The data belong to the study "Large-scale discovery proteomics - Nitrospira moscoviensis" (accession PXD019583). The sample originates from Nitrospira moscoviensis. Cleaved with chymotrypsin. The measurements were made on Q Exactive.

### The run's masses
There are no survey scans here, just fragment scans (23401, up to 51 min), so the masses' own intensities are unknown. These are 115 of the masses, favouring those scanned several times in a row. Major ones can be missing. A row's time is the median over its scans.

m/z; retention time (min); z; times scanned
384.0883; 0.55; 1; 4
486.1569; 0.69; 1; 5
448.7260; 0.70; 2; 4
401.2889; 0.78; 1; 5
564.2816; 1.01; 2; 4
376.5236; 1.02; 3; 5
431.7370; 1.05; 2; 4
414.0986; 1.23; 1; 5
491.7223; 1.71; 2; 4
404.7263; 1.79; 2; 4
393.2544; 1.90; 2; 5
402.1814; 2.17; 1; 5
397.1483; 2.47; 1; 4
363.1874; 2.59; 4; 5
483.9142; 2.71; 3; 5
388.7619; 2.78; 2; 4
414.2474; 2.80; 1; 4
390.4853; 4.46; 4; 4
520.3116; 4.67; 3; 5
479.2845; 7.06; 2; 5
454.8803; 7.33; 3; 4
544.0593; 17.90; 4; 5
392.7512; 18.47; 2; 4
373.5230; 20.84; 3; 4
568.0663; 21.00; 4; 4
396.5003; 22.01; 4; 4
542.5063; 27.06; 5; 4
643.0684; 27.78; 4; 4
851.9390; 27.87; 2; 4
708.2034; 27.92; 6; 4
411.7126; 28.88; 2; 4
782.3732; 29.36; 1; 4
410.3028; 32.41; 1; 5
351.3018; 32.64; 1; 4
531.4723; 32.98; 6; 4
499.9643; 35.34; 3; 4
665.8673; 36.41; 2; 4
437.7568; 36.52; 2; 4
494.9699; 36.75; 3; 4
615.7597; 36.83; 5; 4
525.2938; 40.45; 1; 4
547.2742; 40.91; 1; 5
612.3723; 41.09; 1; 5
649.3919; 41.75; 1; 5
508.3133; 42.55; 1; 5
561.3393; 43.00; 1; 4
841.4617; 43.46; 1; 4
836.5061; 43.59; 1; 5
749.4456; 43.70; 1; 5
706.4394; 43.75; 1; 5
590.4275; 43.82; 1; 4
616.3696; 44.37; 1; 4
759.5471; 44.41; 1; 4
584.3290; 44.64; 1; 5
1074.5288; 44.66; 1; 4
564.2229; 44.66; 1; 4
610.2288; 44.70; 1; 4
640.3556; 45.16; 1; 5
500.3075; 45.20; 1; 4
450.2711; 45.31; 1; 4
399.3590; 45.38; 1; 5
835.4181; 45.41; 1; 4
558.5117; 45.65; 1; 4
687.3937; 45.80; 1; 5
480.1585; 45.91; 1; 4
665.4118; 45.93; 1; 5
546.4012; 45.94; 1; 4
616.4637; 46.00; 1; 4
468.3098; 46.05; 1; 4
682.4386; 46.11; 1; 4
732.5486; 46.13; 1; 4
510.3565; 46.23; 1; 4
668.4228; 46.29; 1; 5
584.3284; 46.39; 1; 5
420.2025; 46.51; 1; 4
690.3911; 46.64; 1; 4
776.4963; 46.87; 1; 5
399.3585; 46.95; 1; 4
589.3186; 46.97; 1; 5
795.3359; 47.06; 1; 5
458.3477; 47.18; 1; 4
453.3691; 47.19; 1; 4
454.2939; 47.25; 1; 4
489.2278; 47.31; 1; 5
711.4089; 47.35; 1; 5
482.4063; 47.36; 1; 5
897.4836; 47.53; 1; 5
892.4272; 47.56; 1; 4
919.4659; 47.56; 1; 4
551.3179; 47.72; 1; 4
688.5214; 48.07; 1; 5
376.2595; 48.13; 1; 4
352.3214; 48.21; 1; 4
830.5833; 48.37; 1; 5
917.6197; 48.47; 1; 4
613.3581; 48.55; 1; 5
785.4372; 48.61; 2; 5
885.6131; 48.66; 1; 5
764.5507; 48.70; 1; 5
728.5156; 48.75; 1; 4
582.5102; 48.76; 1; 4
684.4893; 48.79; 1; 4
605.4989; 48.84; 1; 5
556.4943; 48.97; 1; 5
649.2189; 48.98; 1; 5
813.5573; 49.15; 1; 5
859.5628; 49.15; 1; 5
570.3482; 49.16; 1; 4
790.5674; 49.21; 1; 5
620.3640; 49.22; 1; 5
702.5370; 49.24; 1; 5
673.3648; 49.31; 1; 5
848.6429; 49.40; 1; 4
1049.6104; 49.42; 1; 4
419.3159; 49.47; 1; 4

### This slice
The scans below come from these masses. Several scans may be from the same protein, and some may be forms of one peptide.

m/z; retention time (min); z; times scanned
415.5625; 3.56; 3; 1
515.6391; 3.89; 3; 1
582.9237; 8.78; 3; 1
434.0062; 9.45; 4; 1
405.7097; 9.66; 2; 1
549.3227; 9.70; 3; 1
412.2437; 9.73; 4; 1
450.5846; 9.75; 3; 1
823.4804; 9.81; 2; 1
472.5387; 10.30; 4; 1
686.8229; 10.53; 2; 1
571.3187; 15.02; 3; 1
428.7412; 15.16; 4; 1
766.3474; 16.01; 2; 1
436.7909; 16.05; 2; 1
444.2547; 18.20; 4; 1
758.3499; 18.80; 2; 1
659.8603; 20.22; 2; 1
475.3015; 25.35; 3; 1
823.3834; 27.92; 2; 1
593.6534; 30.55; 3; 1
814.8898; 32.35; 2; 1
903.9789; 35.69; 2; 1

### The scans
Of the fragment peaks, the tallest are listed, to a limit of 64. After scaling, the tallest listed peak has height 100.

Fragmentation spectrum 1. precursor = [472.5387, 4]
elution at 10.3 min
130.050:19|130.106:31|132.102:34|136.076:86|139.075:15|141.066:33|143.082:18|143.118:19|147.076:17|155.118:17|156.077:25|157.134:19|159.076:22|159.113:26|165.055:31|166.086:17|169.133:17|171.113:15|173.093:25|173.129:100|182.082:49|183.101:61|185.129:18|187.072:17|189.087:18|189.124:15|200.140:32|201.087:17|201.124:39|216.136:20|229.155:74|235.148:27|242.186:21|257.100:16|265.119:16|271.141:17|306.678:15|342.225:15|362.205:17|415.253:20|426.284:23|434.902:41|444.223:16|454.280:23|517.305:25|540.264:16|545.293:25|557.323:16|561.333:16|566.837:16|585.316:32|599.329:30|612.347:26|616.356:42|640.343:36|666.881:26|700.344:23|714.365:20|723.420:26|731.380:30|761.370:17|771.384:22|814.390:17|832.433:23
Possible sequences:
* IKTVIAEVSKKEAKAKGS, 90%
Protein: Large ribosomal subunit protein uL29 (rpmC, A0A0K2GAK8)
Ions assigned: 666.881 -> y13++ | 723.420 -> y14++ | 173.093 -> y4-NH3++ | 517.305 -> y10++ | 242.186 -> b2 | 362.205 -> y4 | 566.837 -> y11++ | 561.333 -> y6

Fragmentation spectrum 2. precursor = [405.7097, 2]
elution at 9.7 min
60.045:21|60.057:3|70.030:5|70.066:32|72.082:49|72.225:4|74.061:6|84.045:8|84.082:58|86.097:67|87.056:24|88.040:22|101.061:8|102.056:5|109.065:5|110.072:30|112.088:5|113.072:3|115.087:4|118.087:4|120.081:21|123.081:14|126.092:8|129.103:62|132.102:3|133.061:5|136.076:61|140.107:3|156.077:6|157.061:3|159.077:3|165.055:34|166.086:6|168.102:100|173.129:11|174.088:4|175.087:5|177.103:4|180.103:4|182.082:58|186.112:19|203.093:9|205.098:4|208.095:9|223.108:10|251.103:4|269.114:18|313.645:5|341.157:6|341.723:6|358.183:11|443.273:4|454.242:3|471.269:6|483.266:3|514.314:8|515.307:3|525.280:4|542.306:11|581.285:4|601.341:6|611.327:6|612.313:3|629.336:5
Possible sequences:
* NSRLASY, 99%
Protein: Keratin, type I cytoskeletal 9 (KRT9, P35527, Homo sapiens) (or a close relative), a common contaminant
Ions assigned: 86.097 -> immonium L/I | 136.076 -> immonium Y | 182.082 -> y1 | 87.056 -> a1 | 60.045 -> immonium S | 269.114 -> y2 | 542.306 -> b5 | 358.183 -> b3 | 514.314 -> a5 | 601.341 -> a6 | 611.327 -> b6-H2O | 341.157 -> b3-NH3 | 471.269 -> b4 | 629.336 -> b6 | 112.088 -> immonium R-NH3 | 251.103 -> y2-H2O | 443.273 -> a4 | 525.280 -> b5-NH3 | 174.088 -> a2 | 612.313 -> b6-NH3 | 454.242 -> b4-NH3

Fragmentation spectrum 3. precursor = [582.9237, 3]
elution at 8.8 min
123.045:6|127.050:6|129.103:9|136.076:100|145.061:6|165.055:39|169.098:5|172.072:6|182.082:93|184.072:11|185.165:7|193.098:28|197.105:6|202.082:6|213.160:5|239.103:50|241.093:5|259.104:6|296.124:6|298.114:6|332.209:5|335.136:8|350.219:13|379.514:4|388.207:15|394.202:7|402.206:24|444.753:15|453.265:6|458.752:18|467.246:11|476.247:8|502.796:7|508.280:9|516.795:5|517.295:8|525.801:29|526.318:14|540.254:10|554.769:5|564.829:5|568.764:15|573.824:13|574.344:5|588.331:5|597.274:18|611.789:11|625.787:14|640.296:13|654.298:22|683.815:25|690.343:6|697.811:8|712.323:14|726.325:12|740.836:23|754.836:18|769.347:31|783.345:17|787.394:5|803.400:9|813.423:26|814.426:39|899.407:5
Possible sequences:
* GRGSRGGSGGSYGGGGSGGGY, 90%
Protein: Keratin, type I cytoskeletal 9 (KRT9, P35527, Homo sapiens) (or a close relative), a common contaminant
Ions assigned: 136.076 -> immonium Y | 182.082 -> y1 | 239.103 -> y2 | 654.298 -> b16++ | 754.836 -> b19++ | 597.274 -> b14++ | 783.345 -> b20++ | 568.764 -> b13++ | 625.787 -> b15++ | 726.325 -> b18++ | 184.072 -> GGS-H2O internal | 540.254 -> b12++ | 697.811 -> b17++ | 335.136 -> y4-H2O | 259.104 -> GGSG internal | 202.082 -> GGS internal | 296.124 -> y3 | 197.105 -> b2-NH3 | 145.061 -> GS internal | 172.072 -> GGG internal | 127.050 -> GS-H2O internal | 899.407 -> b11-NH3

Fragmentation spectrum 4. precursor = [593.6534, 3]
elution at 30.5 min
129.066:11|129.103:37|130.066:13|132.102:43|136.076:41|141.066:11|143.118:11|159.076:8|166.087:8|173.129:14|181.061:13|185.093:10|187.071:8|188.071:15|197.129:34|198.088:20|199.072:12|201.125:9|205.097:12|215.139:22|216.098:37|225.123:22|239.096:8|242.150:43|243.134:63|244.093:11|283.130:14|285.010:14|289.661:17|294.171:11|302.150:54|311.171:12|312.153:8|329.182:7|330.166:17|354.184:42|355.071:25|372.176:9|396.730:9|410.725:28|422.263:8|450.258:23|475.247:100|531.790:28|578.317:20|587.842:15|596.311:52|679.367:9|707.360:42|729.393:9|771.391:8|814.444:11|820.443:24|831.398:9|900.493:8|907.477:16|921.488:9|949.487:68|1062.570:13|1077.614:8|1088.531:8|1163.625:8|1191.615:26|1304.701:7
Possible sequences:
* RHGVQELEIELQSQL, 99%
Protein: Keratin, type I cytoskeletal 9 (KRT9, P35527, Homo sapiens) (or a close relative), a common contaminant
Ions assigned: 475.247 -> y4 | 949.487 -> b8 | 243.134 -> y2-NH3 | 596.311 -> b10++ | 132.102 -> y1 | 242.150 -> y2-H2O | 707.360 -> b6 | 354.184 -> b6++ | 216.098 -> QS internal | 410.725 -> b7++ | 531.790 -> b9++ | 1191.615 -> b10 | 820.443 -> b7 | 450.258 -> b4 | 198.088 -> QS-H2O internal | 578.317 -> b5 | 289.661 -> b5++ | 330.166 -> y3-NH3 | 1062.570 -> b9 | 294.171 -> b2 | 372.176 -> ELE internal | 921.488 -> a8 | 679.367 -> a6 | 1163.625 -> a10 | 422.263 -> a4 | 1304.701 -> b11 | 329.182 -> y3-H2O

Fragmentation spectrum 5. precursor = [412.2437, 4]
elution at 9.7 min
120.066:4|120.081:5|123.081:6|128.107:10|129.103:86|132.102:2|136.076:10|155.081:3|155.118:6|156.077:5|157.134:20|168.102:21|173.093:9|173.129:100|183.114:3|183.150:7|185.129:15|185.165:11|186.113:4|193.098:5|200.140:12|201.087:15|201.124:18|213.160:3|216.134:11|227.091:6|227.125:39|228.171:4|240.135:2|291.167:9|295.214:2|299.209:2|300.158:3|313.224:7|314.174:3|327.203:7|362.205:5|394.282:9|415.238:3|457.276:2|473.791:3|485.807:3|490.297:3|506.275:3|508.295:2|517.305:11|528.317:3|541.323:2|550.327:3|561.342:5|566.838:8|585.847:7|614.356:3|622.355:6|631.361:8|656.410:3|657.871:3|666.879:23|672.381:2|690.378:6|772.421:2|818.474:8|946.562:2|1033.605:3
Compared with scan 1, this peptide measures about 241.18 Da lighter. The peaks in common include scan 1's y4, y6, y10++, y11++ and y13++.
Possible sequences:
* TVIAEVSKKEAKAKGS, 99%
Protein: Large ribosomal subunit protein uL29 (rpmC, A0A0K2GAK8)
Ions assigned: 173.129 -> a2 | 666.879 -> y13++ | 201.124 -> b2 | 517.305 -> y10++ | 173.093 -> y4-NH3++ | 291.167 -> y3 | 566.838 -> y11++ | 631.361 -> y12++ | 818.474 -> y8 | 622.355 -> y12-H2O++ | 690.378 -> y7 | 561.342 -> y6 | 362.205 -> y4 | 1033.605 -> y10 | 314.174 -> IAE internal | 657.871 -> y13-H2O++ | 300.158 -> AEV internal | 183.114 -> b2-H2O | 490.297 -> y5 | 473.791 -> y9++ | 508.295 -> y10-H2O++ | 457.276 -> KKEA internal | 946.562 -> y9

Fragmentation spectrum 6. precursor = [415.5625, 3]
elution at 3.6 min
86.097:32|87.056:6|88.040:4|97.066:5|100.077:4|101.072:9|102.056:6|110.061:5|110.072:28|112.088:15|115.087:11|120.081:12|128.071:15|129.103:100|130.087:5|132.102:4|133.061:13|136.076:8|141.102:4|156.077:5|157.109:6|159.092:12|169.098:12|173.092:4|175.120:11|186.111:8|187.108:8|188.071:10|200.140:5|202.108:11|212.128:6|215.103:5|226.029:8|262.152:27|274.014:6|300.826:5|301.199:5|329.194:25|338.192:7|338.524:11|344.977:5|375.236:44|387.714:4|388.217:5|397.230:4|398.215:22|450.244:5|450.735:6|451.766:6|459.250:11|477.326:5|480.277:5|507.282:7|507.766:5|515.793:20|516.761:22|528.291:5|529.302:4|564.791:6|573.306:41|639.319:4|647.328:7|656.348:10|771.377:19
Possible sequences:
* VDQKRQDSRL, 99%
Protein: ATP citrate lyase, alpha subunit (aclA, A0A0K2G940)
Ions assigned: 375.236 -> y3 | 573.306 -> y9++ | 86.097 -> immonium L/I | 515.793 -> y8++ | 112.088 -> immonium R-NH3 | 101.072 -> immonium Q | 187.108 -> a2 | 507.282 -> y8-NH3++ | 451.766 -> y7++ | 564.791 -> y9-NH3++ | 528.291 -> DQKR internal | 215.103 -> b2 | 132.102 -> y1 | 88.040 -> immonium D | 387.714 -> y6++

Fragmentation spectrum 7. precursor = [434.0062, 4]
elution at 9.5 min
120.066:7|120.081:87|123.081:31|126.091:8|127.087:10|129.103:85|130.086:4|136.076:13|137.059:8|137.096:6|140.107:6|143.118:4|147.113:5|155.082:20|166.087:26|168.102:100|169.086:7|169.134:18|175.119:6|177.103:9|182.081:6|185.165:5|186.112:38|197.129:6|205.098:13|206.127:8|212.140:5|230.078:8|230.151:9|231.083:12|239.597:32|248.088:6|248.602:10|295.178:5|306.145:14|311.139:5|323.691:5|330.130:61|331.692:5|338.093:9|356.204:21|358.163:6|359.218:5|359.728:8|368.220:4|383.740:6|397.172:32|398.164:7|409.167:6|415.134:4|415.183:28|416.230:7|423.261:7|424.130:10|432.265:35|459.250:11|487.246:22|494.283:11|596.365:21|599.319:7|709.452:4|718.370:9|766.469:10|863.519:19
Possible sequences:
* M[Oxidation]KKNVGPVPGIGHRVK, 90%
Protein: ATP citrate lyase, alpha subunit (aclA, A0A0K2G940)
Ions assigned: 129.103 -> y1-H2O | 432.265 -> y8++ | 596.365 -> y5 | 863.519 -> y8 | 766.469 -> y7 | 383.740 -> y7++ | 212.140 -> b2-CH4SO | 147.113 -> y1 | 709.452 -> y6 | 130.086 -> y1-NH3

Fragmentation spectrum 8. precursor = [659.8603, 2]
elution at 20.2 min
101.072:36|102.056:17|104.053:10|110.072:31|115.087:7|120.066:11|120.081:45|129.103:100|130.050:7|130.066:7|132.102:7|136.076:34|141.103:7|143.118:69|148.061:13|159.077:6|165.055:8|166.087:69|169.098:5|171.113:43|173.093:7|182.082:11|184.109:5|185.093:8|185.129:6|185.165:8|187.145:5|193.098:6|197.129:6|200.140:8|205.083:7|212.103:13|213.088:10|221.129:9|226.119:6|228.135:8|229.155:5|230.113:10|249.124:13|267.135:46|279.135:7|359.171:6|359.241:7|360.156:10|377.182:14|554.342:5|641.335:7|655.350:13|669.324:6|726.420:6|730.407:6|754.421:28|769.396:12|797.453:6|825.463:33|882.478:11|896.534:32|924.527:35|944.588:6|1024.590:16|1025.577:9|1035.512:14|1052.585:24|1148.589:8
Possible sequences:
* AVIGGRAEAVQTF, 99%
Protein: Proteasome subunit alpha (prcA, A0A0K2GH61)
Ions assigned: 166.087 -> y1 | 143.118 -> a2 | 267.135 -> y2 | 120.081 -> immonium F | 171.113 -> b2 | 101.072 -> immonium Q | 924.527 -> b10 | 825.463 -> b9 | 896.534 -> a10 | 754.421 -> b8 | 1052.585 -> b11 | 102.056 -> immonium E | 1024.590 -> a11 | 377.182 -> y3-H2O | 249.124 -> y2-H2O | 212.103 -> QT-H2O internal | 230.113 -> QT internal | 228.135 -> VQ internal | 200.140 -> VQ-CO internal | 554.342 -> b6

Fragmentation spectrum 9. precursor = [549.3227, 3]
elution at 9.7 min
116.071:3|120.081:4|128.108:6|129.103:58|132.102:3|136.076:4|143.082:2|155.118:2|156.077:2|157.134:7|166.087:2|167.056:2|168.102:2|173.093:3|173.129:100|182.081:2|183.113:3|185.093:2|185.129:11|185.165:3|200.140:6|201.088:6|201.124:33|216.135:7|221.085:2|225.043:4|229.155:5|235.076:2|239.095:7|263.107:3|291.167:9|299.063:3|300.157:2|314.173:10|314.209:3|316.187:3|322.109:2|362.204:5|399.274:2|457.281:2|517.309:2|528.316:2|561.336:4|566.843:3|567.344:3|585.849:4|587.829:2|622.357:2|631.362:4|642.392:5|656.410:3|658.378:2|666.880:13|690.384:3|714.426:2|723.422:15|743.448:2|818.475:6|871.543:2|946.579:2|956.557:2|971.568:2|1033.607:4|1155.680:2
The same neutral mass as scan 5, at another charge and at about the same time. Recurring here: that scan's y7, y8, y9, y10, y10++, y11++, y12++ and y13++.
Possible sequences:
* TVIAEVSKKEAKAKGS, 99%
Protein: Large ribosomal subunit protein uL29 (rpmC, A0A0K2GAK8)
Ions assigned: 173.129 -> a2 | 201.124 -> b2 | 723.422 -> y14++ | 666.880 -> y13++ | 185.129 -> IA internal | 314.173 -> IAE internal | 291.167 -> y3 | 216.135 -> SK internal | 157.134 -> IA-CO internal | 201.088 -> AE internal | 818.475 -> y8 | 200.140 -> AK internal | 362.204 -> y4 | 1033.607 -> y10 | 631.362 -> y12++ | 561.336 -> y6 | 690.384 -> y7 | 567.344 -> y11++ iso1 | 566.843 -> y11++ | 173.093 -> y4-NH3++ | 183.113 -> b2-H2O | 314.209 -> b3 | 517.309 -> y10++ | 300.157 -> AEV internal | 457.281 -> KKEA internal | 399.274 -> AKAK internal | 622.357 -> y12-H2O++ | 946.579 -> y9 | 714.426 -> y14-H2O++

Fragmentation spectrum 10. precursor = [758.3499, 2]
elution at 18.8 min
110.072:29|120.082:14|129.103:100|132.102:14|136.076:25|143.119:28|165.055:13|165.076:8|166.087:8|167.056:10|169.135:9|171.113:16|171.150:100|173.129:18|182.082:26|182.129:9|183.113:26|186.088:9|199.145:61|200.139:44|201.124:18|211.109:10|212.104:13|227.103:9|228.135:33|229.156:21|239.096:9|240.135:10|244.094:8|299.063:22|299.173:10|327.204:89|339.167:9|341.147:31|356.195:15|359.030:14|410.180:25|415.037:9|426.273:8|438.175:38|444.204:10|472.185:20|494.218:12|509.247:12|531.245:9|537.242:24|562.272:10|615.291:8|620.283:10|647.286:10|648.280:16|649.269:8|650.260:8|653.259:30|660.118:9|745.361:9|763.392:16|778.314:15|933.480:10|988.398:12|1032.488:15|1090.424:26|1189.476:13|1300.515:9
Possible sequences:
* VVQVGADGHPNEMY, 90%
Protein: Proteasome subunit alpha (prcA, A0A0K2GH61)
Ions assigned: 171.150 -> a2 | 327.204 -> b3 | 199.145 -> b2 | 228.135 -> VGA internal | 341.147 -> PNE internal | 653.259 -> y5 | 110.072 -> immonium H | 1090.424 -> y10 | 182.082 -> y1 | 136.076 -> immonium Y | 472.185 -> PNEM internal | 356.195 -> QVGA internal | 1300.515 -> y12-NH3 | 426.273 -> b4 | 244.094 -> GAD internal

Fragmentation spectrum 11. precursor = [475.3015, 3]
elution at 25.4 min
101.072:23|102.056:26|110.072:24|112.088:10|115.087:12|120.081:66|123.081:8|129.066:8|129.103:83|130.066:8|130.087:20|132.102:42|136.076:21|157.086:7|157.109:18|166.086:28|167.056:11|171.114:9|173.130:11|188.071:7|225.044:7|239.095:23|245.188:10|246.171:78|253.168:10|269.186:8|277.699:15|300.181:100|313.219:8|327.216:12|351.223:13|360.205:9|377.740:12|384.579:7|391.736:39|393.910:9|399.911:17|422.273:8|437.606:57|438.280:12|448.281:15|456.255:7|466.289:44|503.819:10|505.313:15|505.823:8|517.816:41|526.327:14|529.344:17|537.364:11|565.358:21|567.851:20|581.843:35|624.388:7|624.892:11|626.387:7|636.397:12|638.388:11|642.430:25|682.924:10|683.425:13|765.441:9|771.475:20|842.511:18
Possible sequences:
* RRLGVAEIRQLL, 99%
Protein: Proteasome subunit alpha (prcA, A0A0K2GH61)
Ions assigned: 466.289 -> b4-NH3 | 132.102 -> y1 | 517.816 -> b9-NH3++ | 391.736 -> b7++ | 581.843 -> b10-NH3++ | 102.056 -> immonium E | 642.430 -> y5 | 101.072 -> immonium Q | 565.358 -> b5-NH3 | 771.475 -> y6 | 842.511 -> y7 | 157.109 -> b2++ | 529.344 -> y4 | 448.281 -> b8++ | 526.327 -> b9++ | 636.397 -> b6-NH3 | 327.216 -> b6++ | 638.388 -> b11-NH3++ | 245.188 -> y2 | 112.088 -> immonium R-NH3 | 765.441 -> b7-NH3

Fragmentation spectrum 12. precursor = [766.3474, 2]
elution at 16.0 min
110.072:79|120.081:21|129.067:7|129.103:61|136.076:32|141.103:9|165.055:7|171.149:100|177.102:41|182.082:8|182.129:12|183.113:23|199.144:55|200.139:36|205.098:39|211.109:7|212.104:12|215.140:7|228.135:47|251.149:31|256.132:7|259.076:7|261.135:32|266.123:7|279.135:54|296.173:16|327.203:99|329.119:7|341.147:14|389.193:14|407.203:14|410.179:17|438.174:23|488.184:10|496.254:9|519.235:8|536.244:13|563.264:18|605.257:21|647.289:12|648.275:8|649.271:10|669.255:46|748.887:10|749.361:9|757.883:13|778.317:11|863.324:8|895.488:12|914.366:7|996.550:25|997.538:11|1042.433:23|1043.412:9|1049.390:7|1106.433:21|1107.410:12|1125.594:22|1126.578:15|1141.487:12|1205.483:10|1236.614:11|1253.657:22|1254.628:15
Against scan 10, the neutral mass is about 15.99 Da heavier. The peaks in common include scan 10's b2, b3 and y1. Moved by the same mass: scan 10's y5 to 669.255, y10 to 1106.433.
Possible sequences:
* VVQVGADGHPNEM[Oxidation]Y, 99%
Protein: Proteasome subunit alpha (prcA, A0A0K2GH61)
Ions assigned: 171.149 -> a2 | 327.203 -> b3 | 110.072 -> immonium H | 199.144 -> b2 | 228.135 -> VGA internal | 669.255 -> y5 | 136.076 -> immonium Y | 605.257 -> y5-CH4SO | 1106.433 -> y10 | 341.147 -> PNE internal | 1141.487 -> y11-CH4SO | 1205.483 -> y11 | 488.184 -> PNEM[Oxidation] internal | 182.082 -> y1 | 863.324 -> y7 | 1049.390 -> y9 | 914.366 -> y8-CH4SO | 329.119 -> y2

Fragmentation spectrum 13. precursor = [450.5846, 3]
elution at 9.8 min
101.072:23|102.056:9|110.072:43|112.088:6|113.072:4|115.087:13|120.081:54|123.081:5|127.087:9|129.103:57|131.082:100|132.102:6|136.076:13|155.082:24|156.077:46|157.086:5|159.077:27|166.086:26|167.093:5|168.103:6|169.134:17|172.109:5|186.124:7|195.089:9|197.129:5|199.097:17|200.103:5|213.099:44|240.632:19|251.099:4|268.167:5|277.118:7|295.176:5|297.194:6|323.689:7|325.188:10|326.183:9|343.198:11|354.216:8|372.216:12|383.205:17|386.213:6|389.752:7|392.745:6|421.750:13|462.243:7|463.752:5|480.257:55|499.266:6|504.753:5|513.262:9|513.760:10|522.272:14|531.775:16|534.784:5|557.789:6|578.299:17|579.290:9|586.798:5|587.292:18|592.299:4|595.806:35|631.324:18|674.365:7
Against scan 7, the neutral mass is about 383.26 Da lighter. Moved by the same mass, divided by the ion's charge: that scan's y5 to 213.099 (y2 here), y6 to 326.183 (y3 here), y7 to 383.205 (y4 here), y8 to 480.257 (y5 here), y8++ to 240.632 (y5++ here).
Possible sequences:
* M[Oxidation]KKNVGPVPGIGH, 99%
Protein: ATP citrate lyase, alpha subunit (aclA, A0A0K2G940)
Ions assigned: 480.257 -> y5 | 156.077 -> y1 | 213.099 -> y2 | 110.072 -> immonium H | 240.632 -> y5++ | 383.205 -> y4 | 325.188 -> PGIG internal | 195.089 -> y2-H2O | 326.183 -> y3 | 674.365 -> b6 | 386.213 -> b7++ | 268.167 -> PGI internal

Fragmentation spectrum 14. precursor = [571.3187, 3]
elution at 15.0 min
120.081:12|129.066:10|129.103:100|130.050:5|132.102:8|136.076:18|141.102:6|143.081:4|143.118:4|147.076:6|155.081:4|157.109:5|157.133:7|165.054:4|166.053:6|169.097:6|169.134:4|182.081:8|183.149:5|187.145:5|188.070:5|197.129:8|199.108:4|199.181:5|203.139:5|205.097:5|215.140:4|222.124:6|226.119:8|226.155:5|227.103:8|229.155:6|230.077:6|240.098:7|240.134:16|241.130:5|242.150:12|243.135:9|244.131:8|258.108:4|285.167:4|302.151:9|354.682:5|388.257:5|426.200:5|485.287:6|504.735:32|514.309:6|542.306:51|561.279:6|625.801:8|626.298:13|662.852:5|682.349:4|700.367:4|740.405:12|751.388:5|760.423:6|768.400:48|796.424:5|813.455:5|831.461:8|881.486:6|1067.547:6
Possible sequences:
* RQLSGPELADKEKQL, 99%
Protein: Large ribosomal subunit protein uL29 (rpmC, A0A0K2GAK8)
Ions assigned: 542.306 -> b5 | 768.400 -> b7 | 242.150 -> y2-H2O | 740.405 -> a7 | 243.135 -> y2-NH3 | 831.461 -> y7 | 132.102 -> y1 | 881.486 -> b8 | 760.423 -> y6 | 514.309 -> a5 | 485.287 -> b4 | 1067.547 -> b10 | 388.257 -> y3 | 751.388 -> b7-NH3 | 813.455 -> y7-H2O | 662.852 -> b12++ | 285.167 -> b2

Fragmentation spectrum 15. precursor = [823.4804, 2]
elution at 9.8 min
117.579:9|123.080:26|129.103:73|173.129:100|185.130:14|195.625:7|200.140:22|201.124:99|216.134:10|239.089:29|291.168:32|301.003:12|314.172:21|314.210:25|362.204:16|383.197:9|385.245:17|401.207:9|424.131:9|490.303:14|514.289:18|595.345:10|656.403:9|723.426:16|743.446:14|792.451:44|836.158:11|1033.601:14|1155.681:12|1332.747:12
The same neutral mass as scan 9, in a different charge state and at about the same time. Recurring here: scan 9's b2, b3, y3, y4, y10 and y14++.
Possible sequences:
* TVIAEVSKKEAKAKGS, 99%
Protein: Large ribosomal subunit protein uL29 (rpmC, A0A0K2GAK8)
Ions assigned: 173.129 -> a2 | 201.124 -> b2 | 291.168 -> y3 | 314.210 -> b3 | 200.140 -> AK internal | 314.172 -> IAE internal | 514.289 -> b5 | 385.245 -> b4 | 723.426 -> y14++ | 362.204 -> y4 | 490.303 -> y5 | 185.130 -> IA internal | 1033.601 -> y10 | 1332.747 -> y13 | 216.134 -> SK internal | 595.345 -> b6-H2O

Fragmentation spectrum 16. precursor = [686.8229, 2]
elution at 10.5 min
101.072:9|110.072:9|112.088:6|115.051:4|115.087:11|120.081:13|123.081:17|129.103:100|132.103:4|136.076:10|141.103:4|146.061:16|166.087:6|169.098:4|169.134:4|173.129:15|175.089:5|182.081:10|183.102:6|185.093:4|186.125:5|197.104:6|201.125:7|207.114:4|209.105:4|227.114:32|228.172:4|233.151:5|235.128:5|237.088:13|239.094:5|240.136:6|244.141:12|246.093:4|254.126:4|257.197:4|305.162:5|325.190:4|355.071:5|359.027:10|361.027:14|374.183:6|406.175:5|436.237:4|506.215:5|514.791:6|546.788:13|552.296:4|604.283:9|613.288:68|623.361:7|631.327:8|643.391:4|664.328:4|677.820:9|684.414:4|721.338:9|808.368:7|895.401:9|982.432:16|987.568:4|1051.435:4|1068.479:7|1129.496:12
Possible sequences:
* SRFSSSGGGGGGGRF, 99%
Protein: Keratin, type I cytoskeletal 9 (KRT9, P35527, Homo sapiens) (or a close relative), a common contaminant
Ions assigned: 227.114 -> b2-NH3 | 982.432 -> y12 | 120.081 -> immonium F | 244.141 -> b2 | 1129.496 -> y13 | 604.283 -> b14++ | 721.338 -> y9 | 677.820 -> p-H2O++ | 895.401 -> y11 | 808.368 -> y10 | 166.087 -> y1 | 112.088 -> immonium R-NH3 | 374.183 -> b3-NH3 | 305.162 -> y2-NH3 | 664.328 -> y8 | 436.237 -> y4

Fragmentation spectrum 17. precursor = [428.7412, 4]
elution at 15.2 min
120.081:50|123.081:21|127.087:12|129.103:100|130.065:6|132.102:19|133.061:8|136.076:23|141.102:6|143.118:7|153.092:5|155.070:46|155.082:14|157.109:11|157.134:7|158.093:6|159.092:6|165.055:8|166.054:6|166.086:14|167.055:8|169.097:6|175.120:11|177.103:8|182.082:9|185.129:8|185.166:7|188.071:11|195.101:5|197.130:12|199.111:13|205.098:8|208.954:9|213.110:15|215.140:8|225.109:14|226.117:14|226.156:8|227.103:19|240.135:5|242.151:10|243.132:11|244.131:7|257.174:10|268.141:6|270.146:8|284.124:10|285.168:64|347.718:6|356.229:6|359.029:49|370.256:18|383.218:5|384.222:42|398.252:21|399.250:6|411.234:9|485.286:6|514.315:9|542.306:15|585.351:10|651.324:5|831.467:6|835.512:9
The same neutral mass as scan 14, at another charge and at about the same time. Recurring here: scan 14's b2, b4, b5, y1 and y7.
Possible sequences:
* RQLSGPELADKEKQL, 90%
Protein: Large ribosomal subunit protein uL29 (rpmC, A0A0K2GAK8)
Ions assigned: 285.168 -> b2 | 398.252 -> b3 | 132.102 -> y1 | 370.256 -> a3 | 542.306 -> b5 | 243.132 -> y2-NH3 | 257.174 -> a2 | 242.151 -> y2-H2O | 268.141 -> b2-NH3 | 485.286 -> b4 | 831.467 -> y7

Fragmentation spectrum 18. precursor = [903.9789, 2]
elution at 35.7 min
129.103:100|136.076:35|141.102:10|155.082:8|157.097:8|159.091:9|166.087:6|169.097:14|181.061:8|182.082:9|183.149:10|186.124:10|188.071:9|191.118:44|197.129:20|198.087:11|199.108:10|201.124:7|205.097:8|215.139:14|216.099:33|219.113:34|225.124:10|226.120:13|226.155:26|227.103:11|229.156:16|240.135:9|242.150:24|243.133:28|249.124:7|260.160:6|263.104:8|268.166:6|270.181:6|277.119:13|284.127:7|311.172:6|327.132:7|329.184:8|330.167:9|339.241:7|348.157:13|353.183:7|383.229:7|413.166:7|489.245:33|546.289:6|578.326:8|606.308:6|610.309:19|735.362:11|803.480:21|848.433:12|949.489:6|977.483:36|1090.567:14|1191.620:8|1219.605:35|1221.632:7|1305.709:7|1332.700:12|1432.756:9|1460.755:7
Relative to scan 4, the neutral mass is about 28.00 Da heavier. Moved by the same mass: that scan's b5 to 606.308, b6 to 735.362, b7 to 848.433, b8 to 977.483, b9 to 1090.567.
Possible sequences:
* [Formyl]-RHGVQELEIELQSQL, 70%
Protein: Keratin, type I cytoskeletal 9 (KRT9, P35527, Homo sapiens) (or a close relative), a common contaminant, if the peptide is right
Ions assigned: 977.483 -> b8 | 1219.605 -> b10 | 489.245 -> b8++ | 243.133 -> y2-NH3 | 242.150 -> y2-H2O | 610.309 -> b10++ | 1090.567 -> b9 | 1332.700 -> b11 | 848.433 -> b7 | 735.362 -> b6 | 1432.756 -> a12 | 330.167 -> y3-NH3 | 329.184 -> y3-H2O | 1191.620 -> a10 | 1460.755 -> b12 | 949.489 -> a8 | 606.308 -> b5 | 260.160 -> y2

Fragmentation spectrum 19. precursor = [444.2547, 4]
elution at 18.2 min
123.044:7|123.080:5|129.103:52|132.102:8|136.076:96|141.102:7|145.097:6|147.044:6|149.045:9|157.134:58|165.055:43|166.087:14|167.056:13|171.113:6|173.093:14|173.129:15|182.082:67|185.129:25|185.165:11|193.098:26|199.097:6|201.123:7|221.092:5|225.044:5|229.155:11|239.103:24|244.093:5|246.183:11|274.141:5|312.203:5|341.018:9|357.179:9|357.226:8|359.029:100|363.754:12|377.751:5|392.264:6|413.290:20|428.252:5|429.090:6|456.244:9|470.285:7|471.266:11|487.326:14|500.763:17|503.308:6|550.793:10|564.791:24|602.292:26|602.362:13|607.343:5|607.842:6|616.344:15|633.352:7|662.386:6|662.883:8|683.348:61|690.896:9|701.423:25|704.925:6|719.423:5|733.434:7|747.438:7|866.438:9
Possible sequences:
* SLRNPDKRVKELVGY, 99%
Protein: ATP citrate lyase, alpha subunit (aclA, A0A0K2G940)
Ions assigned: 136.076 -> immonium Y | 182.082 -> y1 | 683.348 -> b6 | 239.103 -> y2 | 173.129 -> a2 | 471.266 -> b4 | 662.883 -> b11++ iso1 | 357.226 -> b3 | 201.123 -> b2 | 662.386 -> b11++ | 221.092 -> y2-H2O

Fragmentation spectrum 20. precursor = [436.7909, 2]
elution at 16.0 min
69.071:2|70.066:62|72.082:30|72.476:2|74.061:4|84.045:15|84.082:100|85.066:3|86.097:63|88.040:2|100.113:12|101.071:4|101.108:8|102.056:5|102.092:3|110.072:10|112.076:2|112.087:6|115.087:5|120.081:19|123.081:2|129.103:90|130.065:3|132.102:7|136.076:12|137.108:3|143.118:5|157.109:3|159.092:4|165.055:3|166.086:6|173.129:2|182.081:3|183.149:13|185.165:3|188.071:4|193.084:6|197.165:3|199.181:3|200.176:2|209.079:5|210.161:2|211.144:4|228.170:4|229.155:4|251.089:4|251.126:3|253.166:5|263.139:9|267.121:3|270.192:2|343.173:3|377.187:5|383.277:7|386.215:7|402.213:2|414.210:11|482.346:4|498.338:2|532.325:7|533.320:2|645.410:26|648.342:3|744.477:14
Possible sequences:
* KVILRPF, 99%
Protein: Putative Response regulator with HD domain (NITMOv2_1447, A0A0K2GAG8)
Ions assigned: 84.082 -> immonium K-NH3 | 86.097 -> immonium L/I | 70.066 -> immonium P | 72.082 -> immonium V | 645.410 -> y5 | 120.081 -> immonium F | 744.477 -> y6 | 263.139 -> y2 | 101.108 -> a1 | 532.325 -> y4 | 383.277 -> ILR internal | 166.086 -> y1 | 112.087 -> immonium R-NH3 | 228.170 -> b2 | 211.144 -> b2-NH3 | 482.346 -> VILR internal | 210.161 -> b2-H2O | 402.213 -> y3-NH3 | 200.176 -> a2

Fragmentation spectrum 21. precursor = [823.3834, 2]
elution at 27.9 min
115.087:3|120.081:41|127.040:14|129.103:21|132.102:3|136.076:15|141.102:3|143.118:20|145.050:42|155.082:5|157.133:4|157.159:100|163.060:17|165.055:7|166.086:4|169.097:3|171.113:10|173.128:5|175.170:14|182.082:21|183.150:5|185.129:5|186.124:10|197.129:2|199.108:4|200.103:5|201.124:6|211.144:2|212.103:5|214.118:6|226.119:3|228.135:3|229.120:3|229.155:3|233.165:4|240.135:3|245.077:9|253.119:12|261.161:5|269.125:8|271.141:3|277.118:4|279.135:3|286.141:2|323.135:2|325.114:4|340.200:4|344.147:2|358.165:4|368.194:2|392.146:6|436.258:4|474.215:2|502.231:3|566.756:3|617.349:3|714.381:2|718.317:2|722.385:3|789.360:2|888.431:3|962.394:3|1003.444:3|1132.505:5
Possible sequences:
* AVDNKM[Oxidation]NVDEFLAY at M+1, 95%
Protein: ATP citrate lyase, alpha subunit (aclA, A0A0K2G940)
Ions assigned: 120.081 -> immonium F | 182.082 -> y1 | 143.118 -> a2 | 136.076 -> immonium Y | 253.119 -> y2 | 171.113 -> b2 | 392.146 -> DEF internal | 1132.505 -> b10 | 566.756 -> b10++ | 1003.444 -> b9 | 888.431 -> b8 | 502.231 -> b9++ | 286.141 -> b3 | 789.360 -> b7 | 344.147 -> VDE internal

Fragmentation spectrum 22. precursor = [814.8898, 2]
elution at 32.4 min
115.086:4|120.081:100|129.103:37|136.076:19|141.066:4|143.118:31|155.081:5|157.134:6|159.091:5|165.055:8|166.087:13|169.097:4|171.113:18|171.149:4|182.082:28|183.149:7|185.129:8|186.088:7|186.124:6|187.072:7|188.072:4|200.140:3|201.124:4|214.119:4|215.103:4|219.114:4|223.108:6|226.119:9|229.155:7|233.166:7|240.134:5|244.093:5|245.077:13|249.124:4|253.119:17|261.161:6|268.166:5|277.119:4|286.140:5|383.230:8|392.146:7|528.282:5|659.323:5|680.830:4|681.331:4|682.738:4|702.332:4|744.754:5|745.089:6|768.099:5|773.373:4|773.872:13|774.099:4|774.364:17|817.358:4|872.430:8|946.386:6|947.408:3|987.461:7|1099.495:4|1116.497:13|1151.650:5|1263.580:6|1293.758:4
Possible sequences:
* AVDNKMNVDEFLAY, 99%
Protein: ATP citrate lyase, alpha subunit (aclA, A0A0K2G940)
Ions assigned: 120.081 -> immonium F | 143.118 -> a2 | 182.082 -> y1 | 136.076 -> immonium Y | 171.113 -> b2 | 253.119 -> y2 | 1116.497 -> b10 | 245.077 -> DE internal | 185.129 -> LA internal | 872.430 -> b8 | 233.166 -> FL-CO internal | 392.146 -> DEF internal | 987.461 -> b9 | 157.134 -> LA-CO internal | 261.161 -> FL internal | 186.124 -> NV-CO internal | 1263.580 -> b11 | 528.282 -> b5 | 286.140 -> b3 | 659.323 -> b6 | 773.373 -> b7 | 215.103 -> VD internal | 214.119 -> NV internal | 277.119 -> EF internal | 249.124 -> EF-CO internal

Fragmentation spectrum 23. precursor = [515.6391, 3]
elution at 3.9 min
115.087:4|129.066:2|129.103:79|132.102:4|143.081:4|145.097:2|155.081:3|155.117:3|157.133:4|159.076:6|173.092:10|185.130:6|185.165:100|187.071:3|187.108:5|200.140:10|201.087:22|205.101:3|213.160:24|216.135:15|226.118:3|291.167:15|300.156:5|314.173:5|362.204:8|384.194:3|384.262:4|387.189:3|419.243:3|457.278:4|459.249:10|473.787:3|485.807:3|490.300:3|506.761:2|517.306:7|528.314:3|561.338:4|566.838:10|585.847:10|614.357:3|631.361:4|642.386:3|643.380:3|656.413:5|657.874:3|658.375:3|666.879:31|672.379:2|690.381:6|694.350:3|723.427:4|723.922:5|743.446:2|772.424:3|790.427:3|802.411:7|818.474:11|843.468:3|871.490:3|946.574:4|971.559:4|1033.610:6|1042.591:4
Against scan 5, this peptide measures about 101.05 Da lighter. Recurring here: scan 5's y8, y9, y9++, y10, y10++, y11++, y12++ and y13++.
Possible sequences:
* VIAEVSKKEAKAKGS, 99%
Protein: Large ribosomal subunit protein uL29 (rpmC, A0A0K2GAK8)
Ions assigned: 185.165 -> a2 | 666.879 -> y13++ | 213.160 -> b2 | 201.087 -> AE internal | 291.167 -> y3 | 216.135 -> SK internal | 818.474 -> y8 | 173.092 -> y4-NH3++ | 200.140 -> AK internal | 566.838 -> y11++ | 362.204 -> y4 | 517.306 -> y10++ | 690.381 -> y7 | 1033.610 -> y10 | 185.130 -> IA internal | 314.173 -> IAE internal | 723.922 -> y14++ iso1 | 300.156 -> AEV internal | 187.108 -> VS internal | 631.361 -> y12++ | 723.427 -> y14++ | 157.133 -> IA-CO internal | 457.278 -> KKEA internal | 946.574 -> y9 | 561.338 -> y6 | 490.300 -> y5 | 658.375 -> y13-H2O++ iso1 | 657.874 -> y13-H2O++ | 528.314 -> b10++ | 387.189 -> AEVS internal | 473.787 -> y9++

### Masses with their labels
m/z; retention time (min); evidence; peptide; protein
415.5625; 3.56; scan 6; VDQKRQDSRL; aclA
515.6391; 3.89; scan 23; VIAEVSKKEAKAKGS; rpmC
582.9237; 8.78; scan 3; GRGSRGGSGGSYGGGGSGGGY; KRT9 of Homo sapiens (or a close relative), a contaminant
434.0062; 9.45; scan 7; M[Oxidation]KKNVGPVPGIGHRVK; aclA
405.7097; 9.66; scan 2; NSRLASY; KRT9 of Homo sapiens (or a close relative), a contaminant
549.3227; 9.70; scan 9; TVIAEVSKKEAKAKGS; rpmC
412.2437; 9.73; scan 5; TVIAEVSKKEAKAKGS; rpmC
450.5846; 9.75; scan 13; M[Oxidation]KKNVGPVPGIGH; aclA
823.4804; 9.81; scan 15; TVIAEVSKKEAKAKGS; rpmC
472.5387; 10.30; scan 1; IKTVIAEVSKKEAKAKGS; rpmC
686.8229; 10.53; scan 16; SRFSSSGGGGGGGRF; KRT9 of Homo sapiens (or a close relative), a contaminant
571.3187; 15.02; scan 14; RQLSGPELADKEKQL; rpmC
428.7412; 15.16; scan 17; RQLSGPELADKEKQL; rpmC
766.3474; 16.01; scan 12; VVQVGADGHPNEM[Oxidation]Y; prcA
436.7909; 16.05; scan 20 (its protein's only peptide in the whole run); KVILRPF; Putative Response regulator with HD domain (A0A0K2GAG8) (rests on one peptide)
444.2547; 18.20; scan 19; SLRNPDKRVKELVGY; aclA
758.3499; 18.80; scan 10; VVQVGADGHPNEMY; prcA
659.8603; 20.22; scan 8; AVIGGRAEAVQTF; prcA
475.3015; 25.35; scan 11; RRLGVAEIRQLL; prcA
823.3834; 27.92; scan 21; AVDNKM[Oxidation]NVDEFLAY at M+1; aclA
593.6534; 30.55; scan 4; RHGVQELEIELQSQL; KRT9 of Homo sapiens (or a close relative), a contaminant
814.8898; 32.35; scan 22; AVDNKMNVDEFLAY; aclA
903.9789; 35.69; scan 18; [Formyl]-RHGVQELEIELQSQL (uncertain); KRT9 of Homo sapiens (or a close relative), a contaminant, if the peptide is right

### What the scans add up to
- Scans 1, 5, 9, 14, 15, 17 and 23: 4 peptides of Large ribosomal subunit protein uL29 (rpmC, A0A0K2GAK8). These scans cover residues 9-23 and 55-72 of its 72 residues.
- Scans 2, 3, 4 and 16: 4 peptides of Keratin, type I cytoskeletal 9 (KRT9, P35527, Homo sapiens), a common contaminant. These scans cover residues 33-47, 161-167, 374-388 and 486-506 of its 623 residues. Scan 18 may belong here too.
- Scans 6, 7, 13, 19, 21 and 22: 5 peptides of ATP citrate lyase, alpha subunit (aclA, A0A0K2G940). These scans cover residues 464-508 and 575-584 of its 606 residues.
- Scans 8, 10, 11 and 12: 3 peptides of Proteasome subunit alpha (prcA, A0A0K2GH61). These scans cover residues 126-139, 154-166 and 217-228 of its 231 residues.